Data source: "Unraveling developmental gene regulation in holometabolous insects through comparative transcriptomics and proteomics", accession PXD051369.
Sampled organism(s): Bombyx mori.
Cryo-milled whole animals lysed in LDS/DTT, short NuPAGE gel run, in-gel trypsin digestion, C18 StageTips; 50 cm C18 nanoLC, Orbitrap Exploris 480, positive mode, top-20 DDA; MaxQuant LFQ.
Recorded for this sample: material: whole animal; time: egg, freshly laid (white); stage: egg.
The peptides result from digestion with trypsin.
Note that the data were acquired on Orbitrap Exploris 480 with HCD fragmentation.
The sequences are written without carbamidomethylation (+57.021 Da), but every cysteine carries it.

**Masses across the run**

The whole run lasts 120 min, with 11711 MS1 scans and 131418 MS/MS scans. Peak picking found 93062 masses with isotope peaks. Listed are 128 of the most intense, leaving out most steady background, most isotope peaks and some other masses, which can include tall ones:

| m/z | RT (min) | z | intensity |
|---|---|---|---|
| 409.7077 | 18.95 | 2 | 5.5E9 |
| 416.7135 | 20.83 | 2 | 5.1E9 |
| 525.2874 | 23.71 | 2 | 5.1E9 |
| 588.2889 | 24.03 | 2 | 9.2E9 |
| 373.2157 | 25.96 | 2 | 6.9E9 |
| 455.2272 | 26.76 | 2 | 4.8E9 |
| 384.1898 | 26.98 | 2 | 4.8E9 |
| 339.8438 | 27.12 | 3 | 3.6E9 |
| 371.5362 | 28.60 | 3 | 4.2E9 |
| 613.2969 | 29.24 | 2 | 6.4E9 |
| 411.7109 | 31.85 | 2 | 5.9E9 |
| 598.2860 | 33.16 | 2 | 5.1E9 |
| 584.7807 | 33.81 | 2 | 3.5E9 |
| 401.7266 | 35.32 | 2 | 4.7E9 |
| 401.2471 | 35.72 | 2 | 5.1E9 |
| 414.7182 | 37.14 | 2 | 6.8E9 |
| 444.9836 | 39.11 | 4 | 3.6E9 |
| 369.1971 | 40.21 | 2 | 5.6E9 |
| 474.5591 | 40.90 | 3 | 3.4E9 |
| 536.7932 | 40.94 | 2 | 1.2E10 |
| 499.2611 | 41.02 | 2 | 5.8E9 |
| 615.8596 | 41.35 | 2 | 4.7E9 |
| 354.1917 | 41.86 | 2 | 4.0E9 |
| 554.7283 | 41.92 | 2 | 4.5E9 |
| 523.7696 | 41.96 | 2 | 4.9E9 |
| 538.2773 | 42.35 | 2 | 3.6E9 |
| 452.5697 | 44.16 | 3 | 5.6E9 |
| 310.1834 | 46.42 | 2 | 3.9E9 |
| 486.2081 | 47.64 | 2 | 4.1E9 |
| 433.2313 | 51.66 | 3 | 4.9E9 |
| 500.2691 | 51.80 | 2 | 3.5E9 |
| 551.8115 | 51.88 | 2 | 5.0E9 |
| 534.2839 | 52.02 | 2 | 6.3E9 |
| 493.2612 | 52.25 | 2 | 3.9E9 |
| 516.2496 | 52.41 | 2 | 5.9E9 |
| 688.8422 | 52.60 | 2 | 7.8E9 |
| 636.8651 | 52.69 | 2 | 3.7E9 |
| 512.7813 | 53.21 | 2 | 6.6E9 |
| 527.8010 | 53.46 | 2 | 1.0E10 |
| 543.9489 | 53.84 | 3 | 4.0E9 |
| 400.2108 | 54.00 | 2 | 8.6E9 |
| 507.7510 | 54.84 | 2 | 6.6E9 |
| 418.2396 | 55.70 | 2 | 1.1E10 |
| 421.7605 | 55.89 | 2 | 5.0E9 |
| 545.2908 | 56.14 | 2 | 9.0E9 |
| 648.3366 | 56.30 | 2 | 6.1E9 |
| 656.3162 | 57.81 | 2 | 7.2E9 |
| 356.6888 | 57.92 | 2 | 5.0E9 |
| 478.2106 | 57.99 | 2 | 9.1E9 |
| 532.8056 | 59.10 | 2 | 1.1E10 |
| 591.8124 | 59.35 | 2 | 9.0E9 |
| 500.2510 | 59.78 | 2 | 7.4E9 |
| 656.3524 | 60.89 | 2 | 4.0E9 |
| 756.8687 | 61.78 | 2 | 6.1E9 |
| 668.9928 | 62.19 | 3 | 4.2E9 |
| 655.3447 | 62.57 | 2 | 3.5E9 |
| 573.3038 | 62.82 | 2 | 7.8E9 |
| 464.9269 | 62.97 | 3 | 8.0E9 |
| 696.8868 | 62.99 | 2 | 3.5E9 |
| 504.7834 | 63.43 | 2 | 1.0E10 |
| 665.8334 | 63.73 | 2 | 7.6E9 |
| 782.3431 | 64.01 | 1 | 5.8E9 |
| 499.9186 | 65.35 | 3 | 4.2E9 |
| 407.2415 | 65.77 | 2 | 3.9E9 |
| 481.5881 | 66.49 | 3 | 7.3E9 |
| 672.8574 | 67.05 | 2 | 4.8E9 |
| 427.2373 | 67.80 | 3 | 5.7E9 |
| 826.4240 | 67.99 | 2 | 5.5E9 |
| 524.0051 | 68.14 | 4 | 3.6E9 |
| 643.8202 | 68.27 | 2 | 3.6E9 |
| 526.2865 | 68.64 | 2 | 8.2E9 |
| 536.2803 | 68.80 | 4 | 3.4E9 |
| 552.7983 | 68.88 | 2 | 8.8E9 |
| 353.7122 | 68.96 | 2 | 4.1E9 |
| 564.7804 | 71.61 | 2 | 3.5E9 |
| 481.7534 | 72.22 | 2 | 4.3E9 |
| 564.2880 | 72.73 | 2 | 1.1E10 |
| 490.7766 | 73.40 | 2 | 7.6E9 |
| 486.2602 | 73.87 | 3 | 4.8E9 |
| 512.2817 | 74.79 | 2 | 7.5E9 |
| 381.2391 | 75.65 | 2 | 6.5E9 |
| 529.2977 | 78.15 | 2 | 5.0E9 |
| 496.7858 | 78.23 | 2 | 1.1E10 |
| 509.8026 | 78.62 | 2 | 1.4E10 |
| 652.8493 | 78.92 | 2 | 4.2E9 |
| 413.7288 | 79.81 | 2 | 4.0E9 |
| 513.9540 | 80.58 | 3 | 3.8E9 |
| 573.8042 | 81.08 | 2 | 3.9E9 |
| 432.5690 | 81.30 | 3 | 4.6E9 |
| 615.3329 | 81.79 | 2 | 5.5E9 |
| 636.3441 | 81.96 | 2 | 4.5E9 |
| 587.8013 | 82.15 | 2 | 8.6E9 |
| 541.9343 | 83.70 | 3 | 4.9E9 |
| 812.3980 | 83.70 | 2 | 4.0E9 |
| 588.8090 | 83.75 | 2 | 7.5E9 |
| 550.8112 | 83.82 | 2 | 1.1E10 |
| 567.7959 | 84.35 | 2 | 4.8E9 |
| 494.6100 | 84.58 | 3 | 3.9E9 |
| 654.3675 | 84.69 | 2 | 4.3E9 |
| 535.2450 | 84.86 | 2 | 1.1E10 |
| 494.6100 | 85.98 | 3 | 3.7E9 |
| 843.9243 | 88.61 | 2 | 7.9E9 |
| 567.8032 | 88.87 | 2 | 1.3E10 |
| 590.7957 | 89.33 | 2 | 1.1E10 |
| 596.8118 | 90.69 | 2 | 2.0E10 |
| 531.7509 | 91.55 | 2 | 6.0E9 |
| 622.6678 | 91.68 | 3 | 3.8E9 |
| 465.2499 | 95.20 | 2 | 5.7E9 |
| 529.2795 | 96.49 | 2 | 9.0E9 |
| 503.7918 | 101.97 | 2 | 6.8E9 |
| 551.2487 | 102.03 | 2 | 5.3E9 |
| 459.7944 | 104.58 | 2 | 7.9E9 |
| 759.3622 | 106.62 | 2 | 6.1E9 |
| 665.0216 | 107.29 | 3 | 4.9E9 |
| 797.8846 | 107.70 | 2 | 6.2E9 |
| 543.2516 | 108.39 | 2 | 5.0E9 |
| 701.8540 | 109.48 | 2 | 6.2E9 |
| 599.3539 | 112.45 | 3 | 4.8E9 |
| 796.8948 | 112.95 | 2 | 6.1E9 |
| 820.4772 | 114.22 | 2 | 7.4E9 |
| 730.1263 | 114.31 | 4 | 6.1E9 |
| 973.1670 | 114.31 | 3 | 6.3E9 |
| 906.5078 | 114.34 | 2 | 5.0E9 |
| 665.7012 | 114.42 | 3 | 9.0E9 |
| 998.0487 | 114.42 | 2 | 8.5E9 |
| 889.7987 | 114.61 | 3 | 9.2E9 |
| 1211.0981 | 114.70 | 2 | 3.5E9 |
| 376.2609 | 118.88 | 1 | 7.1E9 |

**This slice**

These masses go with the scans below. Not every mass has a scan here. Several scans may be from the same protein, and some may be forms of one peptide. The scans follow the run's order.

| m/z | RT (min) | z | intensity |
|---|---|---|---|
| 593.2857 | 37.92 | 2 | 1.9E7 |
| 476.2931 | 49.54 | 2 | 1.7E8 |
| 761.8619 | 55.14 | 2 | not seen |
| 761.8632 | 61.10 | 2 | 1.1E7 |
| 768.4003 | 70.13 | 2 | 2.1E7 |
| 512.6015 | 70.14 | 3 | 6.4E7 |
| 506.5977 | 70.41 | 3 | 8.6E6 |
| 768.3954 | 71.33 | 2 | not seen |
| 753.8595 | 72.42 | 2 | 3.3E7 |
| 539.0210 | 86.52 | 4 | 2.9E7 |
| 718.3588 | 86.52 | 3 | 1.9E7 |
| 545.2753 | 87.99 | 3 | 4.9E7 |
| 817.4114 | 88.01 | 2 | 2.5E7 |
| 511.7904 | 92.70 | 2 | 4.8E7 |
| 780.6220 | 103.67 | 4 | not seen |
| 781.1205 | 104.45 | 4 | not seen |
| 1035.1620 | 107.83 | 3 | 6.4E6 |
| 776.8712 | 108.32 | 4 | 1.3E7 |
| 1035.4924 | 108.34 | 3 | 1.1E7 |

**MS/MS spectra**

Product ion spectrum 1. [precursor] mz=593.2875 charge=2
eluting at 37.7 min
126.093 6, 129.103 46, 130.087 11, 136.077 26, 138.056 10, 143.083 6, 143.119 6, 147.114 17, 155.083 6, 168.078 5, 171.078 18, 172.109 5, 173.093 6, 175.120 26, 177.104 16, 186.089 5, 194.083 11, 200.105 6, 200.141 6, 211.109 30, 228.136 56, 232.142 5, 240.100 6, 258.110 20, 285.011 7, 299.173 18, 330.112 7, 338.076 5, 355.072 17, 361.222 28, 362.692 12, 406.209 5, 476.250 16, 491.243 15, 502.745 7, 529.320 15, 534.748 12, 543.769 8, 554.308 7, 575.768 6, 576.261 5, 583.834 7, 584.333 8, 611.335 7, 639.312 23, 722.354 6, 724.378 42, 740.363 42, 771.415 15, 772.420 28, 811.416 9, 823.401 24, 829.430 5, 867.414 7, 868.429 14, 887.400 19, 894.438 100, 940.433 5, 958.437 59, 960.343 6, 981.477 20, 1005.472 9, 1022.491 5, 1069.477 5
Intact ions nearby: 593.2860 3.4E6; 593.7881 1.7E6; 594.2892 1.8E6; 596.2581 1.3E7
Candidate: VQAM(ox)TYDSVR
Estimated confidence: very high, 99%
Peak labels:
m/z 136.077: imm. Y
m/z 175.120: y1+
m/z 200.141: a2+
m/z 211.109: b2-NH3+
m/z 228.136: b2+
m/z 299.173: b3+
m/z 361.222: y3+
m/z 476.250: y4+
m/z 534.748: y9-H2O++
m/z 639.312: y5+
m/z 722.354: y6-H2O+
m/z 740.363: y6+
m/z 823.401: y7-CH4SO+
m/z 887.400: y7+
m/z 894.438: y8-CH4SO+
m/z 940.433: y8-H2O+
m/z 958.437: y8+
m/z 1022.491: y9-CH4SO+
m/z 1069.477: y9-NH3+

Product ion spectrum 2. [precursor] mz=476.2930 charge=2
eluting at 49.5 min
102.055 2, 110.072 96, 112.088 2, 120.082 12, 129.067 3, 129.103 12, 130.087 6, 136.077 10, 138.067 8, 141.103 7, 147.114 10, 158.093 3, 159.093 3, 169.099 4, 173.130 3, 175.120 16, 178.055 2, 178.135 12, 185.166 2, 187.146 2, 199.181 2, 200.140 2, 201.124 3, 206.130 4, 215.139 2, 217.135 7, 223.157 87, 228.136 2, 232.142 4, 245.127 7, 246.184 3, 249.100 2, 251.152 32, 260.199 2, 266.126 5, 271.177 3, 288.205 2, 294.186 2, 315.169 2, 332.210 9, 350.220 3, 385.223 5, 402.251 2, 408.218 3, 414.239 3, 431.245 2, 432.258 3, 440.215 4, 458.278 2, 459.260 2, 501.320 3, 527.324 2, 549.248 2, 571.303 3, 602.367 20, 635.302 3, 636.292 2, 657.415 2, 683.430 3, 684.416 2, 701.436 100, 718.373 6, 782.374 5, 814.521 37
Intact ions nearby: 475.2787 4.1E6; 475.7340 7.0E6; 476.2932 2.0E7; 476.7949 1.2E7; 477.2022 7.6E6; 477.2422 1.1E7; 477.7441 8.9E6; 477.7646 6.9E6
Candidate: HIVTVNIR
Estimated confidence: very high, 99%
Peak labels:
m/z 110.072: imm. H
m/z 112.088: imm. R-NH3
m/z 158.093: y1-NH3+
m/z 173.130: int VT-CO
m/z 175.120: y1+
m/z 200.140: int NI-CO
m/z 201.124: int VT
m/z 217.135: b4-H2O++
m/z 223.157: a2+
m/z 228.136: int NI
m/z 251.152: b2+
m/z 271.177: y2-NH3+
m/z 288.205: y2+
m/z 315.169: int TVN
m/z 332.210: b3-H2O+
m/z 350.220: b3+
m/z 385.223: y3-NH3+
m/z 402.251: y3+
m/z 414.239: int VTVN
m/z 501.320: y4+
m/z 602.367: y5+
m/z 683.430: y6-H2O+
m/z 684.416: y6-NH3+
m/z 701.436: y6+
m/z 814.521: y7+

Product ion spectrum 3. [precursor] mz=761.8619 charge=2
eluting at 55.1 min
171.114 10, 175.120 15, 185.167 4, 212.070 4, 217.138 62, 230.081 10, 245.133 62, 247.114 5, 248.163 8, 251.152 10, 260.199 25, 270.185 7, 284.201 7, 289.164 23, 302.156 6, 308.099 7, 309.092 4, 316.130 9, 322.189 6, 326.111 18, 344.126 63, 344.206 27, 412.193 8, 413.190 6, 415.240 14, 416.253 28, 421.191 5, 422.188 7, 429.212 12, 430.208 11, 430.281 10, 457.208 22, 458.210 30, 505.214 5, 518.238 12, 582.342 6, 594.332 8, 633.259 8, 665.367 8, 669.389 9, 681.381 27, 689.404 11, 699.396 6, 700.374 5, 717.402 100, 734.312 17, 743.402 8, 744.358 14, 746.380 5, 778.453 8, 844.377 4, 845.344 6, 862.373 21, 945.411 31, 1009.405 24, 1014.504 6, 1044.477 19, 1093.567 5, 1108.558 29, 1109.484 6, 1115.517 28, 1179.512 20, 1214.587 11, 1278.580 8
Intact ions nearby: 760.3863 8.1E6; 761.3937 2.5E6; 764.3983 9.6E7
Candidate: MLVAVM(ox)QTDNDNR
Estimated confidence: high, 90%
Peak labels:
m/z 175.120: y1+
m/z 217.138: a2+
m/z 245.133: b2+
m/z 270.185: int VAV
m/z 284.201: int LVA
m/z 289.164: y2+
m/z 344.206: b3+
m/z 415.240: b4+
m/z 518.238: y4+
m/z 633.259: y5+
m/z 734.312: y6+
m/z 845.344: y7-NH3+
m/z 862.373: y7+
m/z 945.411: y8-CH4SO+
m/z 1009.405: y8+
m/z 1044.477: y9-CH4SO+
m/z 1115.517: y10-CH4SO+
m/z 1179.512: y10+
m/z 1214.587: y11-CH4SO+
m/z 1278.580: y11+

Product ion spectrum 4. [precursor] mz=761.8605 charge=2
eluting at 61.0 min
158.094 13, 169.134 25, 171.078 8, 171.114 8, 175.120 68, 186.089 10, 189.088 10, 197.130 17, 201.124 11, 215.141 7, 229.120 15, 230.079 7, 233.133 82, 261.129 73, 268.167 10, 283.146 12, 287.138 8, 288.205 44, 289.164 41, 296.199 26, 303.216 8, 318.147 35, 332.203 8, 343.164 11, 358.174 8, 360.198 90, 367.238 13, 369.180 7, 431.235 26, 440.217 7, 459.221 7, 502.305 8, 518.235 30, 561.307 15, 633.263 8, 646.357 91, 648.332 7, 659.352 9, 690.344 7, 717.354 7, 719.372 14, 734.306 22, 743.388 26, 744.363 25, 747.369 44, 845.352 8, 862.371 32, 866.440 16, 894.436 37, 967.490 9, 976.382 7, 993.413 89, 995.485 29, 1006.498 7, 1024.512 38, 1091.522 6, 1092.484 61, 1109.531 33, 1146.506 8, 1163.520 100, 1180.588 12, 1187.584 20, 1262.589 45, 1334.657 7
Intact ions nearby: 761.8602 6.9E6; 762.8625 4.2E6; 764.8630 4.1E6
Same precursor as scan 3, but 6 min later. A modification may sit on another residue here, which would move the fragments between the two sites. Shared peaks include that scan's y1+, y2+, y4+, y5+, y6+ and y7+.
Candidate: M(ox)LVAVMQTDNDNR
Estimated confidence: very high, 99%
Peak labels:
m/z 158.094: y1-NH3+
m/z 171.114: int VA
m/z 175.120: y1+
m/z 197.130: b2-CH4SO+
m/z 230.079: int DN
m/z 233.133: a2+
m/z 261.129: b2+
m/z 289.164: y2+
m/z 296.199: b3-CH4SO+
m/z 332.203: a3+
m/z 360.198: b3+
m/z 367.238: b4-CH4SO+
m/z 431.235: b4+
m/z 518.235: y4+
m/z 633.263: y5+
m/z 734.306: y6+
m/z 845.352: y7-NH3+
m/z 862.371: y7+
m/z 976.382: y8-NH3+
m/z 993.413: y8+
m/z 1092.484: y9+
m/z 1163.520: y10+
m/z 1262.589: y11+

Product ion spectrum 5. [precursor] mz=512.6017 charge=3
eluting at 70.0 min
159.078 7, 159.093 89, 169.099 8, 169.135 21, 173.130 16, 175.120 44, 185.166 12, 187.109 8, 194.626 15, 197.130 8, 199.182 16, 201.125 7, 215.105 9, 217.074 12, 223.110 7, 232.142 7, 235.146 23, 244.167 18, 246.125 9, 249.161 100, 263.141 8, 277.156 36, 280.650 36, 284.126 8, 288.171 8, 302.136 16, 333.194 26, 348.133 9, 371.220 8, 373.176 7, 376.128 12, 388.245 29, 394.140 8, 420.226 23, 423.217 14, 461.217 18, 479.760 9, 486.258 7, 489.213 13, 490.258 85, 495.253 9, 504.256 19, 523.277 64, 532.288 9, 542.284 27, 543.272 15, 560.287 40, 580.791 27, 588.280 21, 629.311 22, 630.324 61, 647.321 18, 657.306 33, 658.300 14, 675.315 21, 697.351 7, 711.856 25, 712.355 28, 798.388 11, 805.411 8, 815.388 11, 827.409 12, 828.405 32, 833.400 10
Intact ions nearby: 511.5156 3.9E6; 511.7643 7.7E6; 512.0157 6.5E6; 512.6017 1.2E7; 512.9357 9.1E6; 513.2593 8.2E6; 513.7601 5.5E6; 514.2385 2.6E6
Candidate: IYVDSIGLDGDGRR
Estimated confidence: very high, 99%
Peak labels:
m/z 173.130: int SI-CO
m/z 175.120: y1+
m/z 187.109: int VD-CO
m/z 194.626: y3++
m/z 201.125: int SI
m/z 215.105: int VD
m/z 235.146: int YV-CO
m/z 249.161: a2+
m/z 263.141: int YV
m/z 277.156: b2+
m/z 280.650: y5++
m/z 284.126: int VDS-H2O
m/z 302.136: int VDS
m/z 371.220: y3-NH3+
m/z 373.176: int DSIG
m/z 388.245: y3+
m/z 423.217: y8++
m/z 479.760: y9++
m/z 523.277: y10++
m/z 542.284: y5-H2O+
m/z 543.272: y5-NH3+
m/z 560.287: y5+
m/z 580.791: y11++
m/z 630.324: y12++
m/z 657.306: y6-H2O+
m/z 658.300: y6-NH3+
m/z 675.315: y6+
m/z 711.856: y13++
m/z 712.355: y13++ isotope
m/z 827.409: y8-H2O+
m/z 828.405: y8-NH3+

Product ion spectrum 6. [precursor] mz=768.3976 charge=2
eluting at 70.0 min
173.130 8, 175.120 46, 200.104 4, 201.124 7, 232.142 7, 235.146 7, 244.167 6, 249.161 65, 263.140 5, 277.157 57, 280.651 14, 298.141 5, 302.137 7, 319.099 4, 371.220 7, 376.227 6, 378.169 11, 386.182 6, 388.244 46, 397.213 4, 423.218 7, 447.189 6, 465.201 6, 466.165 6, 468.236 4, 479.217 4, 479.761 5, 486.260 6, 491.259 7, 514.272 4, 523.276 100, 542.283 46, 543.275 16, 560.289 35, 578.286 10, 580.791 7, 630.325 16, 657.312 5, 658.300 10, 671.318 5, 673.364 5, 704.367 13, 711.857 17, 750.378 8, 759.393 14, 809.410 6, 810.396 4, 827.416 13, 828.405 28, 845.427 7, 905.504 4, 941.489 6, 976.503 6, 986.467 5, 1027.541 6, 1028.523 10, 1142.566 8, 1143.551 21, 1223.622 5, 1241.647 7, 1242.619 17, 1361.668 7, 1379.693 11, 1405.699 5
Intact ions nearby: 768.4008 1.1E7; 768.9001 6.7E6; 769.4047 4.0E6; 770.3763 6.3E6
Same neutral mass as scan 5, at another charge and at about the same time. Shared peaks include scan 5's y3+, y5+, y8++, y9++, y10++, y11++, y12++ and y13++.
Candidate: IYVDSIGLDGDGRR
Estimated confidence: very high, 99%
Peak labels:
m/z 173.130: int SI-CO
m/z 175.120: y1+
m/z 201.124: int SI
m/z 235.146: int YV-CO
m/z 249.161: a2+
m/z 263.140: int YV
m/z 277.157: b2+
m/z 302.137: int VDS
m/z 371.220: y3-NH3+
m/z 376.227: b3+
m/z 378.169: int YVD
m/z 386.182: int GDGR
m/z 388.244: y3+
m/z 423.218: y8++
m/z 465.201: int YVDS
m/z 479.761: y9++
m/z 514.272: y10-H2O++
m/z 523.276: y10++
m/z 542.283: y5-H2O+
m/z 560.289: y5+
m/z 578.286: b5+
m/z 580.791: y11++
m/z 630.325: y12++
m/z 657.312: y6-H2O+
m/z 658.300: y6-NH3+
m/z 673.364: b6-H2O+
m/z 711.857: y13++
m/z 759.393: precursor-H2O++
m/z 827.416: y8-H2O+
m/z 828.405: y8-NH3+
m/z 845.427: y8+
m/z 941.489: y9-NH3+
m/z 976.503: b9+
m/z 1027.541: y10-H2O+
m/z 1028.523: y10-NH3+
m/z 1142.566: y11-H2O+
m/z 1143.551: y11-NH3+
m/z 1242.619: y12-NH3+
m/z 1361.668: b13+

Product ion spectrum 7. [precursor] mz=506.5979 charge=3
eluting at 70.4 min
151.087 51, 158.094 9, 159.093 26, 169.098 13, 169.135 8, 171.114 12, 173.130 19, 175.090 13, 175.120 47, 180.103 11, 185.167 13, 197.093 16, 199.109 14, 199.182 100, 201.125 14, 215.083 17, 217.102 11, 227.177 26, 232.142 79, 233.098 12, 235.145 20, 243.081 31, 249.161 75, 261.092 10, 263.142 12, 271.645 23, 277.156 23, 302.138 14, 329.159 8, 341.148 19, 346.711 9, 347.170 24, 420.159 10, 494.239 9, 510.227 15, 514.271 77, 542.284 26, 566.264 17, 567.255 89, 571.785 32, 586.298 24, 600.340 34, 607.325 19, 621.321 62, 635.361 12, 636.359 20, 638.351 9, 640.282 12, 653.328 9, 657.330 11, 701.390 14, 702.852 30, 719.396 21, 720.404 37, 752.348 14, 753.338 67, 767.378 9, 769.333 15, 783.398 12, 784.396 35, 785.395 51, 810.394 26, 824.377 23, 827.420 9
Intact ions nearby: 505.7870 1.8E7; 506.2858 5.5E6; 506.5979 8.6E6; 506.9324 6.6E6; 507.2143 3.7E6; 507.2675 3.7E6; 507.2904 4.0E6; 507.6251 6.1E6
Compared with scan 6, the neutral mass is about 18.01 Da lighter. Recurring here: scan 6's b2+ and y1+. Shifted by that mass, divided by the ion's charge: scan 6's y5+ to 542.284, y8+ to 827.420, y10++ to 514.271, y11++ to 571.785, y12++ to 621.321.
Candidate: IYVDSIGLDGD(-h2o)GRR
Estimated confidence: high, 85%
Lower-ranked matches: other - very low, 15%
Peak labels:
m/z 158.094: y1-NH3+
m/z 175.120: y1+
m/z 249.161: a2+
m/z 271.645: y5++
m/z 277.156: b2+
m/z 302.138: int VDS
m/z 329.159: y6++
m/z 514.271: y10++
m/z 542.284: y5+
m/z 571.785: y11++
m/z 621.321: y12++
m/z 640.282: y6-NH3+
m/z 702.852: y13++
m/z 810.394: y8-NH3+
m/z 827.420: y8+

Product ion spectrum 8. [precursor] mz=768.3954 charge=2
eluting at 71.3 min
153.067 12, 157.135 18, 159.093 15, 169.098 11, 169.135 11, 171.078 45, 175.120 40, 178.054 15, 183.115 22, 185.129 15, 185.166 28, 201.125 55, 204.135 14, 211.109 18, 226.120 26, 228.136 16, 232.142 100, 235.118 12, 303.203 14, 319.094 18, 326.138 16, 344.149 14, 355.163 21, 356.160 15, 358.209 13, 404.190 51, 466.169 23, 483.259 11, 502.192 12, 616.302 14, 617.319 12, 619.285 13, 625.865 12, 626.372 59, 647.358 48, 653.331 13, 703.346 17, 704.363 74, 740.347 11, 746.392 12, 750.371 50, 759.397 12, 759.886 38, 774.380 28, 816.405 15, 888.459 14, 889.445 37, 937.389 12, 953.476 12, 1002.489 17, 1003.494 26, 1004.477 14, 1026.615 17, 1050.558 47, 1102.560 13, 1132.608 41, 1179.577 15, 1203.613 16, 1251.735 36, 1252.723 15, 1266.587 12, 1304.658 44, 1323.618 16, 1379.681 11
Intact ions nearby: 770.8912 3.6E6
Candidate: RIYVDSIGLDGDGR
Estimated confidence: very high, 99%
Peak labels:
m/z 175.120: y1+
m/z 232.142: y2+
m/z 404.190: y4+
m/z 502.192: y5-NH3+
m/z 647.358: b5+
m/z 759.397: precursor-H2O++
m/z 759.886: precursor-NH3++
m/z 889.445: y9+
m/z 1004.477: y10+
m/z 1132.608: b10+
m/z 1266.587: y12+
m/z 1304.658: b12+
m/z 1379.681: y13+

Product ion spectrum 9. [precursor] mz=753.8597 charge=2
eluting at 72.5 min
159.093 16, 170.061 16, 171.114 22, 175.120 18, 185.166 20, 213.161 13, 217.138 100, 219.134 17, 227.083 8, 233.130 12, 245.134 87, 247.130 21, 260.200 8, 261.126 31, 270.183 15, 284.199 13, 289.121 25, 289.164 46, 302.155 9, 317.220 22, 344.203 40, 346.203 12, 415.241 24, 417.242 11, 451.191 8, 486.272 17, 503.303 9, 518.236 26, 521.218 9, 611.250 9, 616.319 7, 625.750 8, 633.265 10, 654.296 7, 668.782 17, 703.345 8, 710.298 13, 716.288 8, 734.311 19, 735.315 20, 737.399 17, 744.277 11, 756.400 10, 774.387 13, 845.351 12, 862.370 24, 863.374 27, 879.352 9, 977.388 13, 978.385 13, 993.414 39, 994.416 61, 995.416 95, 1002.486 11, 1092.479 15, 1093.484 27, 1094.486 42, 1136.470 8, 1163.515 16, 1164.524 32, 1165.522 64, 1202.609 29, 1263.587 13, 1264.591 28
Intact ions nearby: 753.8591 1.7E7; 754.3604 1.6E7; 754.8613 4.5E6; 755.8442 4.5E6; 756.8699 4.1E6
Relative to scan 4, this peptide measures about 16.00 Da lighter. Recurring here: scan 4's y2+, y4+, y5+, y6+, y7+, y8+, y9+ and y10+. Shifted by that mass: that scan's b2+ to 245.134, b3+ to 344.203, b4+ to 415.241.
Candidate: MLVAVMQTDNDNR
Estimated confidence: very high, 99%
Peak labels:
m/z 175.120: y1+
m/z 217.138: a2+
m/z 245.134: b2+
m/z 270.183: int VAV
m/z 284.199: int LVA
m/z 289.164: y2+
m/z 302.155: int AVM
m/z 344.203: b3+
m/z 415.241: b4+
m/z 518.236: y4+
m/z 633.265: y5+
m/z 734.311: y6+
m/z 845.351: y7-NH3+
m/z 862.370: y7+
m/z 993.414: y8+
m/z 1092.479: y9+
m/z 1163.515: y10+

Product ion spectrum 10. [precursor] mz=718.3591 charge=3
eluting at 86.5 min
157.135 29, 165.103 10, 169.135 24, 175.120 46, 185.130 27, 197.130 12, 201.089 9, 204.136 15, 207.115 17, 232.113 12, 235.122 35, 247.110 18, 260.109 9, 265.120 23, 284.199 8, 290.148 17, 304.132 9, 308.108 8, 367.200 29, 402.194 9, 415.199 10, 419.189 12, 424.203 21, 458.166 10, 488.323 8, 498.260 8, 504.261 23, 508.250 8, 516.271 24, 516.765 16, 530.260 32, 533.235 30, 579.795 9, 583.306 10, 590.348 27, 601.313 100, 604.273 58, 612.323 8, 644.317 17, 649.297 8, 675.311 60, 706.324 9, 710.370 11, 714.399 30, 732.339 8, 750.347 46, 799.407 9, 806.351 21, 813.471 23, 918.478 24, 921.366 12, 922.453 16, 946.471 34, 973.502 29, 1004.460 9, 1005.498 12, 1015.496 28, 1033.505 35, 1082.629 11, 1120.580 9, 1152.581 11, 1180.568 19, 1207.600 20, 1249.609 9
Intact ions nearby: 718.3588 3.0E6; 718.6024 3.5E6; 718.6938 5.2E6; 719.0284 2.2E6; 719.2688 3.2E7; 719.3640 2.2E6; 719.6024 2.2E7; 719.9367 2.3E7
Candidate: FTDRETPVSFCVLPHYGK
Estimated confidence: very high, 99%
Peak labels:
m/z 204.136: y2+
m/z 367.200: y3+
m/z 415.199: b7-H2O++
m/z 424.203: b7++
m/z 504.261: y4+
m/z 508.250: b9-H2O++
m/z 601.313: y5+
m/z 649.297: b5+
m/z 714.399: y6+
m/z 732.339: b6-H2O+
m/z 750.347: b6+
m/z 813.471: y7+
m/z 918.478: a8+
m/z 946.471: b8+
m/z 973.502: y8+
m/z 1015.496: b9-H2O+
m/z 1033.505: b9+
m/z 1120.580: y9+
m/z 1152.581: a10+
m/z 1180.568: b10+
m/z 1207.600: y10+

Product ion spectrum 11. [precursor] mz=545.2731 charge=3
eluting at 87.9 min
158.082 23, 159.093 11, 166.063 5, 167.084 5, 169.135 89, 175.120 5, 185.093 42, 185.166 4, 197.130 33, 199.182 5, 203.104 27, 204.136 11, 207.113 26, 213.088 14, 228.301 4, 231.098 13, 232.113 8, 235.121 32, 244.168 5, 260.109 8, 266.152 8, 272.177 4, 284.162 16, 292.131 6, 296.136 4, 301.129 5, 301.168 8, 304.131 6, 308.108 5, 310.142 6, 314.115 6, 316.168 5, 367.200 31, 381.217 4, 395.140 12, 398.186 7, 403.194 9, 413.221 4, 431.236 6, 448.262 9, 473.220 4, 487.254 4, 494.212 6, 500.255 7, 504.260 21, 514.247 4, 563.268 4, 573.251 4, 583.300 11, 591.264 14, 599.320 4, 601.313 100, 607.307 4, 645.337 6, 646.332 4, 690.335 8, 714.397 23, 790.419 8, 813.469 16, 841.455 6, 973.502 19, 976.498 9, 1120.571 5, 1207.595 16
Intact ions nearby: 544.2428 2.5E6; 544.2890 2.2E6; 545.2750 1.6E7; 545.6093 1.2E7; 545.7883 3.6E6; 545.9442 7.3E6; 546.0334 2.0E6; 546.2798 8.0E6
Compared with scan 10, the neutral mass is about 519.26 Da lighter. The peaks in common include that scan's y3+, y4+, y5+, y6+, y7+, y8+, y9+ and y10+. Shifted by that mass: scan 10's b9+ to 514.247 (b5+ here).
Candidate: ETPVSFCVLPHYGK
Estimated confidence: high, 90%
Peak labels:
m/z 203.104: a2+
m/z 204.136: y2+
m/z 213.088: b2-H2O+
m/z 231.098: b2+
m/z 266.152: int PVS-H2O
m/z 284.162: int PVS
m/z 310.142: b3-H2O+
m/z 367.200: y3+
m/z 395.140: int SFC
m/z 398.186: int PHY
m/z 487.254: y8++
m/z 494.212: int VSFC
m/z 504.260: y4+
m/z 514.247: b5+
m/z 591.264: int PVSFC
m/z 601.313: y5+
m/z 690.335: int PVSFCV
m/z 714.397: y6+
m/z 813.469: y7+
m/z 973.502: y8+
m/z 1120.571: y9+
m/z 1207.595: y10+

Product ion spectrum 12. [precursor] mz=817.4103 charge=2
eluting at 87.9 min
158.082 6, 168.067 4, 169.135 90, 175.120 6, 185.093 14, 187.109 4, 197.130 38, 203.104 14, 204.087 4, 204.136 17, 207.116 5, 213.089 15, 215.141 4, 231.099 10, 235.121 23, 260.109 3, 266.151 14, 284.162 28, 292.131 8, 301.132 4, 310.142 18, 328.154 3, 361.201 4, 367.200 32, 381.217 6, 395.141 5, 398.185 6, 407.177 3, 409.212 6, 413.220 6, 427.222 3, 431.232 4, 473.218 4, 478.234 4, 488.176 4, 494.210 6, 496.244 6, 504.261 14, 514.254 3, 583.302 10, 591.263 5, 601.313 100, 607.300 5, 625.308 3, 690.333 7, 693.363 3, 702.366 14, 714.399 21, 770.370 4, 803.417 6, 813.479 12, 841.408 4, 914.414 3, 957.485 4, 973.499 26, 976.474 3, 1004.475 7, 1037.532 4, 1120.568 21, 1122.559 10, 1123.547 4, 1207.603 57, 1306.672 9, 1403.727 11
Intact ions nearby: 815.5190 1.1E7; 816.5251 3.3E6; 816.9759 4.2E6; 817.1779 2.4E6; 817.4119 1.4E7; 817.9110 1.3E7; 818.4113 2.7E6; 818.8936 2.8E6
The same neutral mass as scan 11, in a different charge state and at about the same time. The peaks in common include scan 11's y2+, y3+, y4+, y5+, y6+, y8+, y9+ and y10+.
Candidate: ETPVSFCVLPHYGK
Estimated confidence: very high, 99%
Peak labels:
m/z 169.135: int PV-CO
m/z 187.109: y2-NH3+
m/z 197.130: int PV
m/z 203.104: a2+
m/z 204.136: y2+
m/z 213.089: b2-H2O+
m/z 231.099: b2+
m/z 235.121: int PH
m/z 260.109: int CV
m/z 266.151: int PVS-H2O
m/z 284.162: int PVS
m/z 301.132: int HY
m/z 310.142: b3-H2O+
m/z 328.154: b3+
m/z 367.200: y3+
m/z 395.141: int SFC
m/z 398.185: int PHY
m/z 407.177: int FCV
m/z 409.212: b4-H2O+
m/z 427.222: b4+
m/z 431.232: int PVSF
m/z 494.210: int VSFC
m/z 496.244: b5-H2O+
m/z 504.261: y4+
m/z 514.254: b5+
m/z 591.263: int PVSFC
m/z 601.313: y5+
m/z 625.308: b11-H2O++
m/z 690.333: int PVSFCV
m/z 693.363: y12-H2O++
m/z 702.366: y12++
m/z 714.399: y6+
m/z 973.499: y8+
m/z 1120.568: y9+
m/z 1207.603: y10+
m/z 1306.672: y11+
m/z 1403.727: y12+

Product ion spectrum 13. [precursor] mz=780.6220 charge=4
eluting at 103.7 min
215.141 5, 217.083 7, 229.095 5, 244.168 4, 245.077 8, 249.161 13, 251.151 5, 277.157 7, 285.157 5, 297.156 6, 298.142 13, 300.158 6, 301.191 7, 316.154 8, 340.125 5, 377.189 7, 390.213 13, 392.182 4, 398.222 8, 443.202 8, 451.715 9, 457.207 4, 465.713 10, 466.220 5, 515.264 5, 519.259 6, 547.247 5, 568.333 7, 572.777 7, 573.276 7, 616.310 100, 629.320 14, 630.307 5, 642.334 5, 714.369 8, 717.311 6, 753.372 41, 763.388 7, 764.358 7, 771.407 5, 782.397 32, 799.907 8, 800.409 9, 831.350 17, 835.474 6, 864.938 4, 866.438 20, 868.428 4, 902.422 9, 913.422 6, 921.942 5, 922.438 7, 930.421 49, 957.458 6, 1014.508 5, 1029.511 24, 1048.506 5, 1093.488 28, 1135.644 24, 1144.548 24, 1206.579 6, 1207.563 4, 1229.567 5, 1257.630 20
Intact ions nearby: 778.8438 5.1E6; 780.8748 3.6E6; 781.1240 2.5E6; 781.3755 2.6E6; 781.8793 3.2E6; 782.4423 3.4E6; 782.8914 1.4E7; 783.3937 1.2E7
Candidate: FLHGM(ox)DNVYLADEGNGIIDYLHPEGTGR
Estimated confidence: very high, 99%
Peak labels:
m/z 217.083: int DE-CO
m/z 229.095: int GNG
m/z 245.077: int DE
m/z 249.161: int YL-CO
m/z 251.151: int LH
m/z 277.157: int YL
m/z 285.157: int NGI
m/z 300.158: int LAD
m/z 377.189: y7++
m/z 390.213: y4+
m/z 392.182: int IDY
m/z 398.222: b3+
m/z 465.713: b8++
m/z 515.264: y9++
m/z 519.259: y5+
m/z 547.247: b9++
m/z 572.777: y10++
m/z 573.276: y10++ isotope
m/z 616.310: y6+
m/z 629.320: y11++
m/z 630.307: b11-H2O++
m/z 714.369: y13++
m/z 717.311: b6+
m/z 753.372: y7+
m/z 799.907: y15++
m/z 800.409: y15++ isotope
m/z 831.350: b7+
m/z 902.422: a8+
m/z 913.422: y17-NH3++
m/z 921.942: y17++
m/z 922.438: y17++ isotope
m/z 930.421: b8+
m/z 957.458: y18++
m/z 1029.511: y9+
m/z 1093.488: b9+
m/z 1144.548: y10+
m/z 1206.579: b10+
m/z 1257.630: y11+

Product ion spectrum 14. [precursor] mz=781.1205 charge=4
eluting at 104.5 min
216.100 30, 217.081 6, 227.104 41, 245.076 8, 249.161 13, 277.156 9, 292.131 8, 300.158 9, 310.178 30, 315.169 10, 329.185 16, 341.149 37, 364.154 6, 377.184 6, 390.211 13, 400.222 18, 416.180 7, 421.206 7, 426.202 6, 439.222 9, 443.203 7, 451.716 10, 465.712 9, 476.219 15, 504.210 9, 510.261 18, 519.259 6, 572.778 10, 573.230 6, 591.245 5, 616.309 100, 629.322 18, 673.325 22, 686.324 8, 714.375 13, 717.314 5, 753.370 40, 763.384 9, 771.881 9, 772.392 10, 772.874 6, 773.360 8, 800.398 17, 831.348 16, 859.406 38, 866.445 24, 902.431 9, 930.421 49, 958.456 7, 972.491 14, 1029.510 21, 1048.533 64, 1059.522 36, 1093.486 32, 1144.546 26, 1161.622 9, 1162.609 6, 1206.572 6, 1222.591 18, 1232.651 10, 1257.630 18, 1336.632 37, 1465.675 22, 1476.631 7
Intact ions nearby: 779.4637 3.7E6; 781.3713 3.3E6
Candidate: FLHGM(ox)DNVYLADEGN(deam)GIIDYLHPEGTGR picked at isotope +1
Estimated confidence: high, 90%
Peak labels:
m/z 216.100: int GTG
m/z 300.158: int LAD
m/z 377.184: y7++
m/z 390.211: y4+
m/z 416.180: b7++
m/z 465.712: b8++
m/z 519.259: y5+
m/z 572.778: y10++
m/z 616.309: y6+
m/z 629.322: y11++
m/z 714.375: y13++
m/z 717.314: b6+
m/z 753.370: y7+
m/z 763.384: y14-NH3++
m/z 771.881: y14++
m/z 800.398: y15++
m/z 831.348: b7+
m/z 866.445: y8+
m/z 902.431: a8+
m/z 930.421: b8+
m/z 1029.510: y9+
m/z 1093.486: b9+
m/z 1144.546: y10+
m/z 1206.572: b10+
m/z 1257.630: y11+

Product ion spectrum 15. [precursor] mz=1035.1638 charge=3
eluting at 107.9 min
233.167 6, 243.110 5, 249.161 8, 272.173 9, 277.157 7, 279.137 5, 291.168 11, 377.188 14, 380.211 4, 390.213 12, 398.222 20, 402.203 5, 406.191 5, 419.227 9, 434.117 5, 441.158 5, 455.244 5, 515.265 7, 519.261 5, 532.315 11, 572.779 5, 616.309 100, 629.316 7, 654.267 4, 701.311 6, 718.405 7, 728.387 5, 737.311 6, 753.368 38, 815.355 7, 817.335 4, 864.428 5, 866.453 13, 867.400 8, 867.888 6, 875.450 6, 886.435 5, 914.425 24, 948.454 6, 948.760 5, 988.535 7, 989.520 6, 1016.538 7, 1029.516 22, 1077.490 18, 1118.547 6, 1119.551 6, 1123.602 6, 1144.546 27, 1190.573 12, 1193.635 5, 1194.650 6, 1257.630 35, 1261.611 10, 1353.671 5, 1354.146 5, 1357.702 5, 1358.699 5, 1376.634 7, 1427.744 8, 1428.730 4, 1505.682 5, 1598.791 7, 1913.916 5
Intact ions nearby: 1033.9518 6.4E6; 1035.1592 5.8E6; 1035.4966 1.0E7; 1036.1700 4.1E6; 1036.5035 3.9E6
Compared with scan 13, this peptide measures about 15.99 Da lighter. The peaks in common include that scan's y7+, y7++, y9+, y9++, y10+, y10++, y11+ and y11++. Shifted by that mass: scan 13's b6+ to 701.311, b7+ to 815.355, b8+ to 914.425, b9+ to 1077.490, b10+ to 1190.573.
Candidate: FLHGMDNVYLADEGNGIIDYLHPEGTGR
Estimated confidence: very high, 99%
Peak labels:
m/z 233.167: a2+
m/z 249.161: int YL-CO
m/z 277.157: int YL
m/z 377.188: y7++
m/z 380.211: b3-H2O+
m/z 390.213: y4+
m/z 398.222: b3+
m/z 441.158: int HGMD
m/z 455.244: b4+
m/z 515.265: y9++
m/z 519.261: y5+
m/z 572.779: y10++
m/z 616.309: y6+
m/z 629.316: y11++
m/z 701.311: b6+
m/z 753.368: y7+
m/z 815.355: b7+
m/z 864.428: y16++
m/z 866.453: y8+
m/z 886.435: a8+
m/z 914.425: b8+
m/z 948.454: y18-H2O++
m/z 1029.516: y9+
m/z 1077.490: b9+
m/z 1144.546: y10+
m/z 1190.573: b10+
m/z 1257.630: y11+
m/z 1261.611: b11+
m/z 1376.634: b12+
m/z 1427.744: y13+
m/z 1505.682: b13+
m/z 1598.791: y15+
m/z 1913.916: y18+

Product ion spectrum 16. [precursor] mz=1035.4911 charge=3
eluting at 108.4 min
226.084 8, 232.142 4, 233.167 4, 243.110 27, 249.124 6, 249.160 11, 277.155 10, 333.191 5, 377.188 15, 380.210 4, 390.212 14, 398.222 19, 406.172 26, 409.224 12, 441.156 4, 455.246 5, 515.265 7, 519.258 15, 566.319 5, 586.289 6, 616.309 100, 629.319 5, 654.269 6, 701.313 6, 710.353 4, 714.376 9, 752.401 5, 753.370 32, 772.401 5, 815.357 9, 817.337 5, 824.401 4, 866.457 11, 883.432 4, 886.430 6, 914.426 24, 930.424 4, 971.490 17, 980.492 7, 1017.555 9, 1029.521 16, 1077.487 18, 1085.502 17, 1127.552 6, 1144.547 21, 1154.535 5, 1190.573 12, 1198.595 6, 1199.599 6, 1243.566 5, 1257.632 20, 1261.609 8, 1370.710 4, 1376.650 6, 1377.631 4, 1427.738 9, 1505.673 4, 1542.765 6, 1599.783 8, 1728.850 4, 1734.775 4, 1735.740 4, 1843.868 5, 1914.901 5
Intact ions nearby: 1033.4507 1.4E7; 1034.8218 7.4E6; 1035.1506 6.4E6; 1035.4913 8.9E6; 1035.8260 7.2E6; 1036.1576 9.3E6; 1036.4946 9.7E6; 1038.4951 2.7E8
Relative to scan 15, the neutral mass is about 0.98 Da heavier. The peaks in common include that scan's y7++, y8+, y9+, y9++, y10+, y11+, y11++ and y13+. Shifted by that mass: that scan's y15+ to 1599.783, y18+ to 1914.901.
Candidate: FLHGMDNVYLADEGN(deam)GIIDYLHPEGTGR
Estimated confidence: very high, 99%
Peak labels:
m/z 232.142: y2+
m/z 233.167: a2+
m/z 249.160: int YL-CO
m/z 277.155: int YL
m/z 333.191: y3+
m/z 377.188: y7++
m/z 380.210: b3-H2O+
m/z 390.212: y4+
m/z 398.222: b3+
m/z 441.156: int HGMD
m/z 455.246: b4+
m/z 515.265: y9++
m/z 519.258: y5+
m/z 586.289: b5+
m/z 616.309: y6+
m/z 629.319: y11++
m/z 701.313: b6+
m/z 714.376: y13++
m/z 753.370: y7+
m/z 815.357: b7+
m/z 866.457: y8+
m/z 886.430: a8+
m/z 914.426: b8+
m/z 1029.521: y9+
m/z 1077.487: b9+
m/z 1144.547: y10+
m/z 1190.573: b10+
m/z 1257.632: y11+
m/z 1261.609: b11+
m/z 1370.710: y12+
m/z 1376.650: b12+
m/z 1377.631: b25-H2O++
m/z 1427.738: y13+
m/z 1505.673: b13+
m/z 1542.765: y14+
m/z 1599.783: y15+
m/z 1728.850: y16+
m/z 1734.775: b16+
m/z 1843.868: y17+
m/z 1914.901: y18+

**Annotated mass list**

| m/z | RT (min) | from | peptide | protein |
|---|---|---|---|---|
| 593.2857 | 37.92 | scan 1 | VQAM(ox)TYDSVR | EGF-like domain-containing protein (A0A8R2R6E2) |
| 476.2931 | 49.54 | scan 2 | HIVTVNIR | EGF-like domain-containing protein (A0A8R2R6E2) |
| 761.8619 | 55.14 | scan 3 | MLVAVM(ox)QTDNDNR | EGF-like domain-containing protein (A0A8R2R6E2) |
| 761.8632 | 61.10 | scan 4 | M(ox)LVAVMQTDNDNR | EGF-like domain-containing protein (A0A8R2R6E2) |
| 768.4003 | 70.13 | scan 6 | IYVDSIGLDGDGRR | EGF-like domain-containing protein (A0A8R2R6E2) |
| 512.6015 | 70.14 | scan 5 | IYVDSIGLDGDGRR | EGF-like domain-containing protein (A0A8R2R6E2) |
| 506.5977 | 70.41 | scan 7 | IYVDSIGLDGD(-h2o)GRR | EGF-like domain-containing protein (A0A8R2R6E2) |
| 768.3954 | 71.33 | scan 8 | RIYVDSIGLDGDGR | EGF-like domain-containing protein (A0A8R2R6E2) |
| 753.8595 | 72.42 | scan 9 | MLVAVMQTDNDNR | EGF-like domain-containing protein (A0A8R2R6E2) |
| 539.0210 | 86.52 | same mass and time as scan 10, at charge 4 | FTDRETPVSFCVLPHYGK | EGF-like domain-containing protein (A0A8R2R6E2) |
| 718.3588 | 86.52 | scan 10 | FTDRETPVSFCVLPHYGK | EGF-like domain-containing protein (A0A8R2R6E2) |
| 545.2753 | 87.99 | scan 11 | ETPVSFCVLPHYGK | EGF-like domain-containing protein (A0A8R2R6E2) |
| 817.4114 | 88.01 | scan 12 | ETPVSFCVLPHYGK | EGF-like domain-containing protein (A0A8R2R6E2) |
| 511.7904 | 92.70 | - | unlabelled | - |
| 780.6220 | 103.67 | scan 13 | FLHGM(ox)DNVYLADEGNGIIDYLHPEGTGR | EGF-like domain-containing protein (A0A8R2R6E2) |
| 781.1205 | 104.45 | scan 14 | FLHGM(ox)DNVYLADEGN(deam)GIIDYLHPEGTGR picked at isotope +1 | EGF-like domain-containing protein (A0A8R2R6E2) |
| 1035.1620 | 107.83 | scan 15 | FLHGMDNVYLADEGNGIIDYLHPEGTGR | EGF-like domain-containing protein (A0A8R2R6E2) |
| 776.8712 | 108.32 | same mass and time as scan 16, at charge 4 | FLHGMDNVYLADEGN(deam)GIIDYLHPEGTGR | EGF-like domain-containing protein (A0A8R2R6E2) |
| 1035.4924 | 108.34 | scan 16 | FLHGMDNVYLADEGN(deam)GIIDYLHPEGTGR | EGF-like domain-containing protein (A0A8R2R6E2) |

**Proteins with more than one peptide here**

- Scans 1, 2, 3, 4, 5, 6, 7, 8, 9, 10, 11, 12, 13, 14, 15 and 16: 8 peptides of EGF-like domain-containing protein (692651, A0A8R2R6E2). These scans cover residues 641-650, 725-777 and 785-812 of its 2208 residues.